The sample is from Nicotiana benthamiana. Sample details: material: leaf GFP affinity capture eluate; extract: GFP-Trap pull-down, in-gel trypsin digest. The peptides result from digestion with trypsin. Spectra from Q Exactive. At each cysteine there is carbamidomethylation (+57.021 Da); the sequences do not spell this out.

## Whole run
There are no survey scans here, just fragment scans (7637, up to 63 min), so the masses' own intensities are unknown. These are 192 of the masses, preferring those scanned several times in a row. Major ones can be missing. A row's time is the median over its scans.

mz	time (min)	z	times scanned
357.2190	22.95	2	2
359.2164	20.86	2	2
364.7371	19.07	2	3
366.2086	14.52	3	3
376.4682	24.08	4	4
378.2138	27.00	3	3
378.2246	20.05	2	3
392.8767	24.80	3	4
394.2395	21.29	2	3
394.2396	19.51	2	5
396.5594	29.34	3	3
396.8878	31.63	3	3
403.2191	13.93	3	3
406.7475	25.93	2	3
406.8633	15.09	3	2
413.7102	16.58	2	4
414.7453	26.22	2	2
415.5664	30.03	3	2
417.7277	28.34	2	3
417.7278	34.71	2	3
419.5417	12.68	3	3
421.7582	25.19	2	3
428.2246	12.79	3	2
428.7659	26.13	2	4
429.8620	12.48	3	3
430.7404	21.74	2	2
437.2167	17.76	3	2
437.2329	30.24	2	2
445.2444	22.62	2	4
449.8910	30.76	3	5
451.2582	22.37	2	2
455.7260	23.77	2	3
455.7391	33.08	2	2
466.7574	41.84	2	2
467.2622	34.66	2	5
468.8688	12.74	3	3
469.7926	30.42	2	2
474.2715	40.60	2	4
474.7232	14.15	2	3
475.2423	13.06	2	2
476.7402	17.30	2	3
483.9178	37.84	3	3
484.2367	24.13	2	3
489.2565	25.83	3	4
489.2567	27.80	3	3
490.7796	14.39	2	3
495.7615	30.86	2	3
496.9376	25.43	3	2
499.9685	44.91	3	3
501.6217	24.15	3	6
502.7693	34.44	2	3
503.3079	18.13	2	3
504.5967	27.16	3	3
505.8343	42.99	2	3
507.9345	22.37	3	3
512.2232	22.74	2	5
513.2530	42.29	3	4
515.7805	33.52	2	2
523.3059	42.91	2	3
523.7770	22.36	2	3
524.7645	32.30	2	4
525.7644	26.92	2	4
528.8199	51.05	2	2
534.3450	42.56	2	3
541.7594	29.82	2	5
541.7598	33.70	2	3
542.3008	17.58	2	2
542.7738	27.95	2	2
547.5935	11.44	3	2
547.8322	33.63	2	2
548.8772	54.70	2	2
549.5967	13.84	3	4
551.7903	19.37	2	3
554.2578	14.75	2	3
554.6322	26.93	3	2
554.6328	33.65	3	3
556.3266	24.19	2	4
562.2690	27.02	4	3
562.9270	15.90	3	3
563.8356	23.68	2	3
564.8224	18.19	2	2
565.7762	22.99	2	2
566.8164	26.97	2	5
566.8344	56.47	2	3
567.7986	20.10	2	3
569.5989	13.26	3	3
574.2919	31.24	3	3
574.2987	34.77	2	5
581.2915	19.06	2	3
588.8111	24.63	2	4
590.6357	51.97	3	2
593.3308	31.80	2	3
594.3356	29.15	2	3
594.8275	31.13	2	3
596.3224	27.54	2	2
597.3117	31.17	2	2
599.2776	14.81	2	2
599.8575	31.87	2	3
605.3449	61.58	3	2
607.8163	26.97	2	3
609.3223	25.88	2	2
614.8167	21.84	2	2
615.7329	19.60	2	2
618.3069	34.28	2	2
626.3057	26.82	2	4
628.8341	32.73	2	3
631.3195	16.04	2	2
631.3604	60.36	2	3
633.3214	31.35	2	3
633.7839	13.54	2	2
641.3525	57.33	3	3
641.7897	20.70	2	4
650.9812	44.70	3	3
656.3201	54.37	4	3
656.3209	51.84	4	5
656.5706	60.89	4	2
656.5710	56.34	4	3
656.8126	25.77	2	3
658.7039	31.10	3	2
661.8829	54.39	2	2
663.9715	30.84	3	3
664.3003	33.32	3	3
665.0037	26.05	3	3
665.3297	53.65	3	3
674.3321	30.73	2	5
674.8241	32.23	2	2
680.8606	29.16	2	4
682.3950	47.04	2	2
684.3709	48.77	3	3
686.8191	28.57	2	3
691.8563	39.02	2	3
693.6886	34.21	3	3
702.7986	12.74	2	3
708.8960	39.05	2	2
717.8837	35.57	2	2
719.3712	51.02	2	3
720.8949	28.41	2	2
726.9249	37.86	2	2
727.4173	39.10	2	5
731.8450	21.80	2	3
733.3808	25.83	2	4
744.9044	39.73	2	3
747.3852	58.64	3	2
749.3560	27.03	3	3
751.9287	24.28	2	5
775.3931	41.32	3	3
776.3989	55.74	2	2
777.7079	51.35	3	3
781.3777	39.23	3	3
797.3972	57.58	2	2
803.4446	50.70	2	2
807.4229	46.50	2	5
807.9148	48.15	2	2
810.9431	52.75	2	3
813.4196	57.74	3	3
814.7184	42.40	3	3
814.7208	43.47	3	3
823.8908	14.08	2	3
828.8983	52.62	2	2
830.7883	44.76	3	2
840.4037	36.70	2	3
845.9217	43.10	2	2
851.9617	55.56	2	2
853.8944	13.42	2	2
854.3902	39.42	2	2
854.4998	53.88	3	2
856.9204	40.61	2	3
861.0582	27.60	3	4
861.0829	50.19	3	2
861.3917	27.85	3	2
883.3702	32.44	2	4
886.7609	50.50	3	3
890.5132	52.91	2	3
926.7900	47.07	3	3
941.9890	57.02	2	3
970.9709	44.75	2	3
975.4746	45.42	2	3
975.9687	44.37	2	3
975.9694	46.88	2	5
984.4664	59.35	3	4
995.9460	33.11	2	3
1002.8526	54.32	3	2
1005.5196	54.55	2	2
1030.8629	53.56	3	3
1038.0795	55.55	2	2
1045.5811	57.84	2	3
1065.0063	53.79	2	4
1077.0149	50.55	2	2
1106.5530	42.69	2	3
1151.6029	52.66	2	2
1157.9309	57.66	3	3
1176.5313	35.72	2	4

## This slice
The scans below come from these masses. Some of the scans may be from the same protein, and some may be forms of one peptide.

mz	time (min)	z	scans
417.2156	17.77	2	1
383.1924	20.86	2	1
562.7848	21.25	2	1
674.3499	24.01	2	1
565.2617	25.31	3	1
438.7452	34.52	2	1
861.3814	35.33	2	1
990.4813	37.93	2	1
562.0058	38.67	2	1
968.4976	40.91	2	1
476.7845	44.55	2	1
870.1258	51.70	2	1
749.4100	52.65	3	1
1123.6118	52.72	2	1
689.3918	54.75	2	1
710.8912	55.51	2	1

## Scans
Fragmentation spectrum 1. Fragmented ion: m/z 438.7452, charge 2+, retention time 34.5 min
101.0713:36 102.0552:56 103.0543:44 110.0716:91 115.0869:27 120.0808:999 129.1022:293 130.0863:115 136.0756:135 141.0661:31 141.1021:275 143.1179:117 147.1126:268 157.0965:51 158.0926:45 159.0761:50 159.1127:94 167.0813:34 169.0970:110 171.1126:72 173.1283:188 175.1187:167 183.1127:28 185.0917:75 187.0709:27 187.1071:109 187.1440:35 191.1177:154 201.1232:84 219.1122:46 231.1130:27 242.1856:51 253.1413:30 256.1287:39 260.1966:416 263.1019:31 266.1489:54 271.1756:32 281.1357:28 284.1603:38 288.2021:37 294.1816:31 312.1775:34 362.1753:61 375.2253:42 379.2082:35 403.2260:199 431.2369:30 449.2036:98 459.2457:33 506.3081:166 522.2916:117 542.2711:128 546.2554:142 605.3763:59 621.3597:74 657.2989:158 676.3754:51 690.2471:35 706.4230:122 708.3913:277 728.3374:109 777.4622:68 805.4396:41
What each peak is: 120.0808 (Imm-F); 260.1966 (y2); 129.1022 (y1-H2O); 708.3913 (y6); 141.1021 (a2); 147.1126 (y1); 403.2260 (y7^2); 546.2554 (internal PSVFD); 522.2916 (y4); 130.0863 (y1-NH3); 169.0970 (b2); 187.1071 (internal SV); 449.2036 (internal SVFD); 159.1127 (internal SV-CO); 185.0917 (internal PS); 621.3597 (y5); 266.1489 (internal PSV-H2O); 157.0965 (internal PS-CO); 242.1856 (y2-H2O); 375.2253 (y3); 805.4396 (y7); 256.1287 (b3); 284.1603 (internal PSV); 167.0813 (internal PS-H2O); 263.1019 (internal FD)
Matches:
1. APSVFDIK [high, 99%]
Source protein: Small ribosomal subunit protein eS1 (cyc07, Q285L8, Nicotiana tabacum)

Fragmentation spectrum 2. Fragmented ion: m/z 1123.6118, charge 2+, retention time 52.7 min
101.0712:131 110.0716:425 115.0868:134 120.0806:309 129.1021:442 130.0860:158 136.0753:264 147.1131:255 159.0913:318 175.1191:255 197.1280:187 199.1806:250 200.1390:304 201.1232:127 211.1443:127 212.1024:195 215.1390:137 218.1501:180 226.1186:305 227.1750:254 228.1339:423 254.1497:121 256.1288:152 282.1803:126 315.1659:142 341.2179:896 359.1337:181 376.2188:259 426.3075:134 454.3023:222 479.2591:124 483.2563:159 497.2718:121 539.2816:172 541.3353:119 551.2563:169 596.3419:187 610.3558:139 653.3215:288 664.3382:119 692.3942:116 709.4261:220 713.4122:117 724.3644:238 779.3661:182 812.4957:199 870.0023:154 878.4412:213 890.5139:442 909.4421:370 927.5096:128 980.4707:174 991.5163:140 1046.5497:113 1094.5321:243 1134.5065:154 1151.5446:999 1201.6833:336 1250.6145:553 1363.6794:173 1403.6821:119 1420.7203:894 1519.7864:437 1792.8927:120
What each peak is: 1151.5446 (y12); 341.2179 (b3); 1420.7203 (y15); 1250.6145 (y13); 129.1021 (y1-H2O); 1519.7864 (y16); 228.1339 (internal IN); 909.4421 (y9); 200.1390 (y2-H2O); 653.3215 (y6); 136.0753 (Imm-Y); 376.2188 (y4); 147.1131 (y1); 227.1750 (b2); 199.1806 (a2); 1094.5321 (y11); 724.3644 (y7); 454.3023 (b4); 709.4261 (b7-H2O); 218.1501 (y2); 980.4707 (y10); 1363.6794 (y14); 539.2816 (y5); 130.0860 (y1-NH3); 1134.5065 (y12-NH3); 315.1659 (internal NIS); 610.3558 (b6-H2O); 426.3075 (a4); 101.0712 (Imm-Q); 201.1232 (y2-NH3); 541.3353 (b5); 1403.6821 (y15-NH3)
Matches:
1. IINISSVVGLVGNAGQANYSAAK [high, 99%]
Source protein: 3-oxoacyl-[acyl-carrier-protein] reductase (LOC104239160, A0A1U7XIY3, Nicotiana sylvestris)

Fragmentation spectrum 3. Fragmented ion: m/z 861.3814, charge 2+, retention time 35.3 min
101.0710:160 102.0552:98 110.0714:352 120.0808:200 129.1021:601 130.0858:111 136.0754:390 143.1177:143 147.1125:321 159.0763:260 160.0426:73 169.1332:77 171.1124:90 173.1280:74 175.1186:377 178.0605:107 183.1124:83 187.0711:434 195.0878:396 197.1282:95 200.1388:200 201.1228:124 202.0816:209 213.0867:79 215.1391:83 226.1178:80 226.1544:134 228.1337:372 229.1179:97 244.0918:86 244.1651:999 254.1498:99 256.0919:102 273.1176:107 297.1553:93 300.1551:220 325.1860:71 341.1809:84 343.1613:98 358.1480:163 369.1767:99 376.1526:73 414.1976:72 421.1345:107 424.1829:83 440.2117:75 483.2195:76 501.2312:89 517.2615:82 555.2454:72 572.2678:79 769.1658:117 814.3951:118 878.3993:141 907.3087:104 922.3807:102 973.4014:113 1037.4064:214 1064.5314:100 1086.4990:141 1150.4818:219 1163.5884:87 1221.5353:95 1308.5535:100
What each peak is: 244.1651 (y2); 129.1021 (y1-H2O); 187.0711 (b2); 147.1125 (y1); 159.0763 (a2); 300.1551 (b3); 1150.4818 (y10); 1037.4064 (y9); 1086.4990 (y10-CH4SO); 226.1544 (y2-H2O); 130.0858 (y1-NH3); 273.1176 (internal NSA); 922.3807 (y8); 1308.5535 (y12); 102.0552 (Imm-E); 1221.5353 (y11); 501.2312 (b5); 341.1809 (y3-H2O); 517.2615 (y5); 572.2678 (b6); 483.2195 (b5-H2O); 555.2454 (b6-NH3); 414.1976 (b4)
Matches:
1. DALNSALDEEM[Oxidation]SADPK [high, 99%]
Source protein: Pyruvate dehydrogenase E1 component subunit beta (LOC104249392, A0A1U7YZH5, Nicotiana sylvestris)

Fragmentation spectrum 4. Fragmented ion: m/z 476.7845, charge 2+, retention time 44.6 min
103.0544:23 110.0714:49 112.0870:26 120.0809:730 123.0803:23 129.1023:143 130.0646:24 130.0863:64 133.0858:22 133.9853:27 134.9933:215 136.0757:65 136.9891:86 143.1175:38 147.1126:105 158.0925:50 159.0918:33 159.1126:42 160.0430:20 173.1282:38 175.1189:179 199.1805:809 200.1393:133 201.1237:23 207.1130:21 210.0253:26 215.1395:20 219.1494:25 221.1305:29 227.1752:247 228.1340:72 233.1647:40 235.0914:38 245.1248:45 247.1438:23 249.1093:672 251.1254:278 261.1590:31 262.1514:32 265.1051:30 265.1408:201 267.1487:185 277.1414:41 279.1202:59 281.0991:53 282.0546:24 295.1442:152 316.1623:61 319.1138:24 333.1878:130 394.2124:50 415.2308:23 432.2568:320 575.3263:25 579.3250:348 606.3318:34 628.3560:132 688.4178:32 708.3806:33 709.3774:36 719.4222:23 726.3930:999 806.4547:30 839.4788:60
What each peak is: 726.3930 (y6); 199.1805 (a2); 120.0809 (Imm-F); 579.3250 (y5); 432.2568 (y4); 227.1752 (b2); 267.1487 (internal FF-CO); 175.1189 (y1); 295.1442 (internal FF); 333.1878 (y3); 316.1623 (y3-NH3); 839.4788 (y7); 158.0925 (y1-NH3); 394.2124 (internal FFV); 245.1248 (y2-NH3); 233.1647 (internal IF-CO); 708.3806 (y6-H2O); 262.1514 (y2); 261.1590 (internal IF); 112.0870 (Imm-R-NH3); 219.1494 (internal FV-CO); 247.1438 (internal FV); 415.2308 (y4-NH3)
Matches:
1. LIFFVASR [high, 99%]
Source protein: 5-oxoprolinase (LOC104235860, A0A1U7X7C9, Nicotiana sylvestris)

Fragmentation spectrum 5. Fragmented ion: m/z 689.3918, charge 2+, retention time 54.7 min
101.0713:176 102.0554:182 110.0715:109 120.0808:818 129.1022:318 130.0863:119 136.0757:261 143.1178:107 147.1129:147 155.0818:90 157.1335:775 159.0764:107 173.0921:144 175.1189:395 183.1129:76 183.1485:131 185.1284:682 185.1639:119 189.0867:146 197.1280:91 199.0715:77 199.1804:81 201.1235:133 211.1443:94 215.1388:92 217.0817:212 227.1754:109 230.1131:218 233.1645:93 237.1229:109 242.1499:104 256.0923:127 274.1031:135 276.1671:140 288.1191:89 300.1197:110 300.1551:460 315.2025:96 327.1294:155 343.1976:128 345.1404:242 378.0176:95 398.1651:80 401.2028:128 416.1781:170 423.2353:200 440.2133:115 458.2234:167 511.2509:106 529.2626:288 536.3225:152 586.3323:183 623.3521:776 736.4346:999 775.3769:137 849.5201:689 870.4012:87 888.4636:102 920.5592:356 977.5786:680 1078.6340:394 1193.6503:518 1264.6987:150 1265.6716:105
What each peak is: 736.4346 (y6); 120.0808 (Imm-F); 623.3521 (y5); 157.1335 (a2); 849.5201 (y7); 185.1284 (b2); 977.5786 (y9); 1193.6503 (y11); 300.1551 (b3); 175.1189 (y1); 1078.6340 (y10); 920.5592 (y8); 529.2626 (b6); 345.1404 (internal ADTG); 230.1131 (internal TGA); 217.0817 (internal DT); 423.2353 (y3); 458.2234 (b5); 536.3225 (y4); 1264.6987 (y12); 189.0867 (internal DT-CO); 276.1671 (y2); 274.1031 (internal DTG); 201.1235 (internal IS); 343.1976 (internal TGAI); 401.2028 (b4); 256.0923 (internal DTG-H2O); 440.2133 (b5-H2O); 227.1754 (internal II); 159.0764 (internal TG); 511.2509 (b6-H2O); 242.1499 (internal GAI); 288.1191 (internal ADT); 199.1804 (internal II-CO); 199.0715 (internal DT-H2O); 183.1129 (internal IS-H2O)
Matches:
1. LADTGAIISLFTR [high, 99%]
Source protein: Protein transport protein Sec24-like At3g07100 (LOC104238491, A0A1U7XNG1, Nicotiana sylvestris)

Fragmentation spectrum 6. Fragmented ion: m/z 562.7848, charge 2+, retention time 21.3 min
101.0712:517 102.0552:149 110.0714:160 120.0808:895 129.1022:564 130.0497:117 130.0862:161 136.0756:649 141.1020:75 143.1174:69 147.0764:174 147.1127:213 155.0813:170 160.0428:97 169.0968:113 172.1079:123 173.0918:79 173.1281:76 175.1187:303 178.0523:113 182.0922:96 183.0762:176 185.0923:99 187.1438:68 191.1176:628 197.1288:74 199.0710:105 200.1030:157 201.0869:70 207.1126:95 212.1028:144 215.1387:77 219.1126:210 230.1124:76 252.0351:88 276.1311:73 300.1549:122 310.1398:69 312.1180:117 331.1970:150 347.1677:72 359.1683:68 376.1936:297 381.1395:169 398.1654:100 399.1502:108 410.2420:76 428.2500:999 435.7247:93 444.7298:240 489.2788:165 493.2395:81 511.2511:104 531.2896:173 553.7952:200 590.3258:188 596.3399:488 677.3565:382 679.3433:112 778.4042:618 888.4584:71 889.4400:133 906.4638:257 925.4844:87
What each peak is: 120.0808 (Imm-F); 191.1176 (a2); 778.4042 (y7); 101.0712 (Imm-Q); 677.3565 (y6); 175.1187 (y1); 376.1936 (y3); 906.4638 (y8); 444.7298 (y8-H2O^2); 219.1126 (b2); 590.3258 (y5); 489.2788 (y4); 889.4400 (y8-NH3); 347.1677 (b3); 888.4584 (y8-H2O); 359.1683 (y3-NH3)
Matches:
1. AFQTSTISNR [fairly high, 90%]
Source protein: NADH-ubiquinone oxidoreductase chain 5 (nad5, A0A142I0Y6, Nicotiana sylvestris)

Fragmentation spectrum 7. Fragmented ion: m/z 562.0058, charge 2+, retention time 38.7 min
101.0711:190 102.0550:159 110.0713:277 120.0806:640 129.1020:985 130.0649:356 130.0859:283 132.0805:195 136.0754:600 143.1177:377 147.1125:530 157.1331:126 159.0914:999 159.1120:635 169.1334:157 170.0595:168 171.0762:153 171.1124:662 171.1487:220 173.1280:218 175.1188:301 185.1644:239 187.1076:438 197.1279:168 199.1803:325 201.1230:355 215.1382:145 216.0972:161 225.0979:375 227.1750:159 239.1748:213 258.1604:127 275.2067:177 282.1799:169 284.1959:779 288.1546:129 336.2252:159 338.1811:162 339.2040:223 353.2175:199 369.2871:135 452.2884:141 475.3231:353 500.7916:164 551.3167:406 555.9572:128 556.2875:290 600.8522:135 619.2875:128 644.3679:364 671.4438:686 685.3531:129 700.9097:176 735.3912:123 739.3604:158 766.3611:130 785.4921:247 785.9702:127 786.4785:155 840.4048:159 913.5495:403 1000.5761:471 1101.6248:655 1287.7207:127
What each peak is: nothing assigned
Matches: unidentified

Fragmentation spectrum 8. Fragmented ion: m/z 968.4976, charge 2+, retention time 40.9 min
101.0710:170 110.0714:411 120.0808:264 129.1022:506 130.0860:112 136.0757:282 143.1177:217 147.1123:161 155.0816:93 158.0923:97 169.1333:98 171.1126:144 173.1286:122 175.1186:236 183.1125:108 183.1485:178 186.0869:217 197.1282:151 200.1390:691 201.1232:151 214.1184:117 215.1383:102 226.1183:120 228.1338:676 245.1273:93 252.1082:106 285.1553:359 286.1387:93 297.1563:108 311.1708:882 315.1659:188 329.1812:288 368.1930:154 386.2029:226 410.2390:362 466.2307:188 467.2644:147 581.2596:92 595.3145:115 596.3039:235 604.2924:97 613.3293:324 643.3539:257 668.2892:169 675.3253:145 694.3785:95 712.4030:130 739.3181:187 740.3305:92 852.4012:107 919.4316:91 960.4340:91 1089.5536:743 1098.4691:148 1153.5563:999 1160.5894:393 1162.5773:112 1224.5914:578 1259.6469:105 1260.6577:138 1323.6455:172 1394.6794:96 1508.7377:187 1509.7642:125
What each peak is: 1153.5563 (y11); 311.1708 (b3-H2O); 200.1390 (a2); 228.1338 (b2); 1224.5914 (y12); 129.1022 (y1-H2O); 410.2390 (b4-H2O); 285.1553 (internal VNA); 613.3293 (b6); 329.1812 (b3); 120.0808 (Imm-F); 596.3039 (b6-NH3); 386.2029 (internal TVNA); 186.0869 (internal NA); 143.1177 (internal AV-CO); 315.1659 (internal TVN); 466.2307 (y4); 1508.7377 (y15); 739.3181 (y7); 1323.6455 (y13); 668.2892 (y6); 147.1123 (y1); 197.1282 (internal IT-H2O); 201.1232 (internal TV); 171.1126 (internal AV); 712.4030 (b7); 173.1286 (internal TV-CO); 226.1183 (internal APG); 214.1184 (internal VN); 595.3145 (b6-H2O); 130.0860 (y1-NH3); 183.1125 (internal TV-H2O); 297.1563 (internal TVN-H2O); 852.4012 (y8); 215.1383 (internal IT); 604.2924 (y12-NH3^2); 158.0923 (internal NA-CO); 1394.6794 (y14); 694.3785 (b7-H2O); 155.0816 (internal PG); 581.2596 (y5)
Matches:
1. NITVNAVAPGFIASDMTSK [medium, 75%]
2. NITVNAVAPGFIASDM[Oxidation]TAK [very low, 15%]
Another sequence also explains some of the peaks.

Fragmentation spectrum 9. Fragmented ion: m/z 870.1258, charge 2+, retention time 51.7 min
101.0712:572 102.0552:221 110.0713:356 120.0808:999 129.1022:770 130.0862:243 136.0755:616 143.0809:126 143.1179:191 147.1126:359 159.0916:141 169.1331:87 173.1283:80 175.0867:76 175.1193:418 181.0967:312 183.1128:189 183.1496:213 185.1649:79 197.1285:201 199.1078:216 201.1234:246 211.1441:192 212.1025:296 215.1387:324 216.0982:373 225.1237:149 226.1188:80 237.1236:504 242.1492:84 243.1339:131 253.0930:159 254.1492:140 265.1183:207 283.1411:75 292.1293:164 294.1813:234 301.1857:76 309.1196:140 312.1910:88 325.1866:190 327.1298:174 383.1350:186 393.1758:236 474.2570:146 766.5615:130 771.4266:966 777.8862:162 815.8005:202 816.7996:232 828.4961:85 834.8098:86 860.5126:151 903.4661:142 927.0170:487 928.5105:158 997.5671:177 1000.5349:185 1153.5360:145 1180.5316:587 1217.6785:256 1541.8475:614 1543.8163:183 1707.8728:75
What each peak is: nothing assigned
Matches: not identified

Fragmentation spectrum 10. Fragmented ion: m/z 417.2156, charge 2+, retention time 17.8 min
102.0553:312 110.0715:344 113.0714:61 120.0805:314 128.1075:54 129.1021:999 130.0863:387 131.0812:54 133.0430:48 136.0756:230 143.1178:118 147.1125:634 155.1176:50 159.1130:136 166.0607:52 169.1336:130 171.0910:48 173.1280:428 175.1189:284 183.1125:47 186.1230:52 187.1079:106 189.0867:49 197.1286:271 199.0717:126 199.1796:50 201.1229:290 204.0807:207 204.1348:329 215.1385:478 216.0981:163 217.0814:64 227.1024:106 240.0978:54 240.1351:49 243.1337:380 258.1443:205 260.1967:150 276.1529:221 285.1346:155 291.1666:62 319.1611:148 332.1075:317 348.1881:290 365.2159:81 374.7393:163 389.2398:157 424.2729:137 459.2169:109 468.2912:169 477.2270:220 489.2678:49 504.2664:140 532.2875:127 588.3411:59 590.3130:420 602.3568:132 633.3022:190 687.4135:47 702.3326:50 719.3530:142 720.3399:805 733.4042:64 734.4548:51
What each peak is: 129.1021 (y1-H2O); 720.3399 (y6); 147.1125 (y1); 173.1280 (a2); 130.0863 (y1-NH3); 332.1075 (internal SED); 102.0553 (Imm-E); 201.1229 (b2); 276.1529 (y2); 258.1443 (y2-H2O); 633.3022 (y5); 389.2398 (y3); 504.2664 (y4); 702.3326 (y6-H2O); 183.1125 (b2-H2O)
Matches:
1. LSEDIEK [high, 99%]
Source protein: 3-oxoacyl-[acyl-carrier-protein] reductase (LOC104239160, A0A1U7XIY3, Nicotiana sylvestris)

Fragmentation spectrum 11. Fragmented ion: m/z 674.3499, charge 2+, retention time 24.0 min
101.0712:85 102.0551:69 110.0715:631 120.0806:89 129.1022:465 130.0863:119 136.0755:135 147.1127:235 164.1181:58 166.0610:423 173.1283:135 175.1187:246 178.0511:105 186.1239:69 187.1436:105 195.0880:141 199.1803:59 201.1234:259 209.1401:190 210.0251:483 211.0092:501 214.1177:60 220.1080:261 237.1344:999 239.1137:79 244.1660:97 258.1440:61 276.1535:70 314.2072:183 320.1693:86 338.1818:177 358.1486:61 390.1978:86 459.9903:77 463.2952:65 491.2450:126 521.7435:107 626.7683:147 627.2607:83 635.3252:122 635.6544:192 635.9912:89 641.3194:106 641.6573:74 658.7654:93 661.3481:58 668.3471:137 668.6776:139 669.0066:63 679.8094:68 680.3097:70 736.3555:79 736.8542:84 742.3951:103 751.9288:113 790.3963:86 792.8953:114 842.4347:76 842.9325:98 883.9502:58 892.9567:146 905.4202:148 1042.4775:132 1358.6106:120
What each peak is: nothing assigned
Matches: not identified

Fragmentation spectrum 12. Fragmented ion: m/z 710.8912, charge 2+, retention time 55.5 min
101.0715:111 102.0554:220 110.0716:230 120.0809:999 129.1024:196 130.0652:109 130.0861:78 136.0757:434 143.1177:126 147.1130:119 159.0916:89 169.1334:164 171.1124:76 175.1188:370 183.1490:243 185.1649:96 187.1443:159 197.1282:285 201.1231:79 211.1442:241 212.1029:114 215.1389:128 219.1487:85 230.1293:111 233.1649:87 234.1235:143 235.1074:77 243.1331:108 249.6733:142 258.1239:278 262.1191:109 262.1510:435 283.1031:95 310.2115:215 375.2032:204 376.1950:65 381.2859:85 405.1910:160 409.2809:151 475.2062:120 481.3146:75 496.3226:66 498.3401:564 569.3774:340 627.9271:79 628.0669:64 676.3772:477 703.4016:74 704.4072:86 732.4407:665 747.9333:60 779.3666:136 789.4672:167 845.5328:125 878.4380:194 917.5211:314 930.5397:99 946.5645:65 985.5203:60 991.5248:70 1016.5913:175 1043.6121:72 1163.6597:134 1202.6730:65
What each peak is: 120.0809 (Imm-F); 676.3772 (y6); 175.1188 (y1); 917.5211 (y8); 258.1239 (b2); 375.2032 (internal FVQ); 1016.5913 (y9); 789.4672 (y7); 405.1910 (b3); 1163.6597 (y10); 230.1293 (a2); 101.0715 (Imm-Q); 159.0916 (Imm-W)
Matches:
1. WAFVQLPFSAVR [high, 99%]
Source protein: Uncharacterized protein LOC104237614 (LOC104237614, A0A1U7XT65, Nicotiana sylvestris)

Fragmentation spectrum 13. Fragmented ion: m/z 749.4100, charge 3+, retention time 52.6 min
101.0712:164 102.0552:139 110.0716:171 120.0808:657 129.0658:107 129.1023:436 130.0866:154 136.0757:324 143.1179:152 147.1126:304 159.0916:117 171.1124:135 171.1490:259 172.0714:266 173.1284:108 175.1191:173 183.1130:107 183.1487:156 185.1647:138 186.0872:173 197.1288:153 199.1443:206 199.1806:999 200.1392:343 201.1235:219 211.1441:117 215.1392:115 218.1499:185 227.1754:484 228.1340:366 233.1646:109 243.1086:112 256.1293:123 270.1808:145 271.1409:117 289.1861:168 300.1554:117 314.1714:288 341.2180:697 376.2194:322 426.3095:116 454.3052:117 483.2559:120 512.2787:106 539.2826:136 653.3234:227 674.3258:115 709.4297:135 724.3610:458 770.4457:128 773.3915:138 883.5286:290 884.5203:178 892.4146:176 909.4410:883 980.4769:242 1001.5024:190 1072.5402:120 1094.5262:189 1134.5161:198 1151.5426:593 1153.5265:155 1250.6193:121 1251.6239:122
Same neutral mass as scan 2, in a different charge state and at about the same time. The peaks in common include that scan's y5, y6, y7, y9, y10, y11, y12 and y13.
What each peak is: 199.1806 (a2); 909.4410 (y9); 341.2180 (b3); 1151.5426 (y12); 227.1754 (b2); 724.3610 (y7); 129.1023 (y1-H2O); 228.1340 (internal IN); 200.1392 (y2-H2O); 136.0757 (Imm-Y); 376.2194 (y4); 147.1126 (y1); 883.5286 (b9); 172.0714 (internal GN); 171.1490 (internal VV-CO); 980.4769 (y10); 653.3234 (y6); 201.1235 (y2-NH3); 199.1443 (internal VV); 1134.5161 (y12-NH3); 1094.5262 (y11); 218.1499 (y2); 892.4146 (y9-NH3); 186.0872 (internal NA); 289.1861 (y3); 101.0712 (Imm-Q); 130.0866 (y1-NH3); 143.1179 (internal GL-CO); 270.1808 (internal VGL); 539.2826 (y5); 709.4297 (b7-H2O); 171.1124 (internal GL); 1251.6239 (y13 M+1); 1250.6193 (y13); 271.1409 (internal VGN); 454.3052 (b4); 426.3095 (a4); 243.1086 (internal GNA); 129.0658 (internal AG)
Matches:
1. IINISSVVGLVGNAGQANYSAAK [high, 99%]
Source protein: 3-oxoacyl-[acyl-carrier-protein] reductase (LOC104239160, A0A1U7XIY3, Nicotiana sylvestris)

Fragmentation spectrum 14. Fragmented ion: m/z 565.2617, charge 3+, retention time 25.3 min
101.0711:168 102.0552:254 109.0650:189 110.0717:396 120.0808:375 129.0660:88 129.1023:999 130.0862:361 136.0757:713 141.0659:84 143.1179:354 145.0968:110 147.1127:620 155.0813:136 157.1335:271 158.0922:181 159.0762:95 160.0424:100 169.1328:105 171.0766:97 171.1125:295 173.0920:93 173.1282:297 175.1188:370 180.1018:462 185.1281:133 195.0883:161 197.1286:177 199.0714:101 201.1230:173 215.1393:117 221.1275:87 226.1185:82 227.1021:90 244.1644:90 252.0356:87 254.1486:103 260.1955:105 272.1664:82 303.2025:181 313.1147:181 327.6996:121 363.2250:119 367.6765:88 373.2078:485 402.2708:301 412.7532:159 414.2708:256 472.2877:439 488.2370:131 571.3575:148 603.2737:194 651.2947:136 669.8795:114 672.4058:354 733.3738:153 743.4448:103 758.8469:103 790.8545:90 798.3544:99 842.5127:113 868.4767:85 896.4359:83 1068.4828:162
What each peak is: 129.1023 (y1-H2O); 136.0757 (Imm-Y); 147.1127 (y1); 110.0717 (Imm-H); 130.0862 (y1-NH3); 402.2708 (y4); 102.0552 (Imm-E); 603.2737 (y11^2); 303.2025 (y3); 197.1286 (b2-CH4SO); 1068.4828 (y10); 733.3738 (y7); 758.8469 (y14-CH4SO^2); 790.8545 (y14^2); 896.4359 (y8)
Matches:
1. LM[Oxidation]EVHGDYSEDVGVK [high, 99%]
Source protein: Small ribosomal subunit protein eS1 (cyc07, Q285L8, Nicotiana tabacum)

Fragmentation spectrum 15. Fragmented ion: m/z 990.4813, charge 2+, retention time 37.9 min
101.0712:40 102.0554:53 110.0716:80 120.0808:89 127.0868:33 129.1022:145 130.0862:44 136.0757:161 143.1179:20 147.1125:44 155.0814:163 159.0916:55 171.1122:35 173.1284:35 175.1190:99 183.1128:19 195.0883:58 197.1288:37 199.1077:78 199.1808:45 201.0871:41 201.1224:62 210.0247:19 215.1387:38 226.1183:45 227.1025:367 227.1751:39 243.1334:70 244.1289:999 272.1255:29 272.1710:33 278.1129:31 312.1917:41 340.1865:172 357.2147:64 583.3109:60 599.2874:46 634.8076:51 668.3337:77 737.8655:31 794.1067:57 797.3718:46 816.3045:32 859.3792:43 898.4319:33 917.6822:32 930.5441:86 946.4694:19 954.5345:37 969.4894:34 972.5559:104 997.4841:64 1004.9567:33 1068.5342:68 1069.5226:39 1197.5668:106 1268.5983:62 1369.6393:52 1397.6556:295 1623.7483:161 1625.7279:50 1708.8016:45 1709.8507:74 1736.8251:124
What each peak is: 244.1289 (y3); 227.1025 (internal EP); 1397.6556 (b13); 340.1865 (internal PEI); 155.0814 (internal PG); 1623.7483 (b15); 1736.8251 (b16); 1197.5668 (b11); 199.1077 (internal EP-CO); 668.3337 (b6); 243.1334 (internal EI); 1068.5342 (b10); 997.4841 (b9); 357.2147 (y4); 1268.5983 (b12); 201.1224 (a2); 583.3109 (y6); 102.0554 (Imm-E); 634.8076 (b12^2); 599.2874 (b11^2); 797.3718 (b7); 226.1183 (y3-H2O); 201.0871 (internal AE); 215.1387 (internal EI-CO); 171.1122 (internal VA); 127.0868 (internal PG-CO); 898.4319 (b8); 272.1255 (internal AEA); 143.1179 (internal VA-CO)
Matches:
1. LDRPADETVAEAEPEIPGA [high, 99%]
Source protein: Small ribosomal subunit protein eS1 (cyc07, Q285L8, Nicotiana tabacum)

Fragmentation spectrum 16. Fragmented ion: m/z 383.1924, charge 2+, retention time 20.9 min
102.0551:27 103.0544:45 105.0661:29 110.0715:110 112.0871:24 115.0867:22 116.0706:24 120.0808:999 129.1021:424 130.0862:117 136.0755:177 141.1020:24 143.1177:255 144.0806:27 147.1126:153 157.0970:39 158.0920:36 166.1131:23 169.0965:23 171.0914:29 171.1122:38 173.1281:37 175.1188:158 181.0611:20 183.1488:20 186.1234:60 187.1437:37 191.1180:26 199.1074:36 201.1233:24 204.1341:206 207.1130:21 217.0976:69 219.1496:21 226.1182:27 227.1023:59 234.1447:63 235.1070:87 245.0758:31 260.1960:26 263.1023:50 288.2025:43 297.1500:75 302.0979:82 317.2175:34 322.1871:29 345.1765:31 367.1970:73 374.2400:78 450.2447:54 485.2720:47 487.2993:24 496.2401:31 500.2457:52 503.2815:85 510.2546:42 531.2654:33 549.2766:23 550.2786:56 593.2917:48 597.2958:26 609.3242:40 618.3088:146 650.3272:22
What each peak is: 120.0808 (Imm-F); 129.1021 (y1-H2O); 143.1177 (internal GL-CO); 204.1341 (y2); 147.1126 (y1); 618.3088 (y6); 130.0862 (y1-NH3); 235.1070 (a2); 503.2815 (y5); 302.0979 (internal DEG); 374.2400 (y4); 186.1234 (y2-H2O); 263.1023 (b2); 485.2720 (y5-H2O); 171.1122 (internal GL); 317.2175 (y3); 245.0758 (internal DE); 102.0551 (Imm-E)
Matches:
1. FDEGLGK [high, 99%]
Source protein: 5-oxoprolinase (LOC104235860, A0A1U7X7C9, Nicotiana sylvestris)

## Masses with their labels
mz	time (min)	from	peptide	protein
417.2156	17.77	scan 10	LSEDIEK	3-oxoacyl-[acyl-carrier-protein] reductase (A0A1U7XIY3)
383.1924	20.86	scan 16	FDEGLGK	5-oxoprolinase (A0A1U7X7C9)
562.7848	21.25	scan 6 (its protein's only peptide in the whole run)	AFQTSTISNR	nad5 (rests on one peptide)
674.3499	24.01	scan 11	not assigned	-
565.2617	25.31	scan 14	LM[Oxidation]EVHGDYSEDVGVK	cyc07
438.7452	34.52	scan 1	APSVFDIK	cyc07
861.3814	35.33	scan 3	DALNSALDEEM[Oxidation]SADPK	Pyruvate dehydrogenase E1 component subunit beta (A0A1U7YZH5)
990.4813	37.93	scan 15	LDRPADETVAEAEPEIPGA	cyc07
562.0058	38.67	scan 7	not assigned	-
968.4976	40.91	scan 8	NITVNAVAPGFIASDMTSK (uncertain)	-
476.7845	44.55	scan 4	LIFFVASR	5-oxoprolinase (A0A1U7X7C9)
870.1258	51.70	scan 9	not assigned	-
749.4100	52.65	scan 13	IINISSVVGLVGNAGQANYSAAK	3-oxoacyl-[acyl-carrier-protein] reductase (A0A1U7XIY3)
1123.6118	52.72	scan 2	IINISSVVGLVGNAGQANYSAAK	3-oxoacyl-[acyl-carrier-protein] reductase (A0A1U7XIY3)
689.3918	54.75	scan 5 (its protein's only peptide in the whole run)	LADTGAIISLFTR	Protein transport protein Sec24-like At3g07100 (A0A1U7XNG1) (rests on one peptide)
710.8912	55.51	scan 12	WAFVQLPFSAVR	Uncharacterized protein LOC104237614 (A0A1U7XT65)

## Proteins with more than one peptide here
- Scans 1, 14 and 15: 3 peptides of Small ribosomal subunit protein eS1 (cyc07, Q285L8, Nicotiana tabacum). These scans cover residues 34-41 and 228-261 of its 261 residues.
- Scans 2, 10 and 13: 2 peptides of 3-oxoacyl-[acyl-carrier-protein] reductase (LOC104239160, A0A1U7XIY3, Nicotiana sylvestris). These scans cover residues 212-234 and 271-277 of its 323 residues.
- Scans 4 and 16: 2 peptides of 5-oxoprolinase (LOC104235860, A0A1U7X7C9, Nicotiana sylvestris). These scans cover residues 264-270 and 850-857 of its 1269 residues.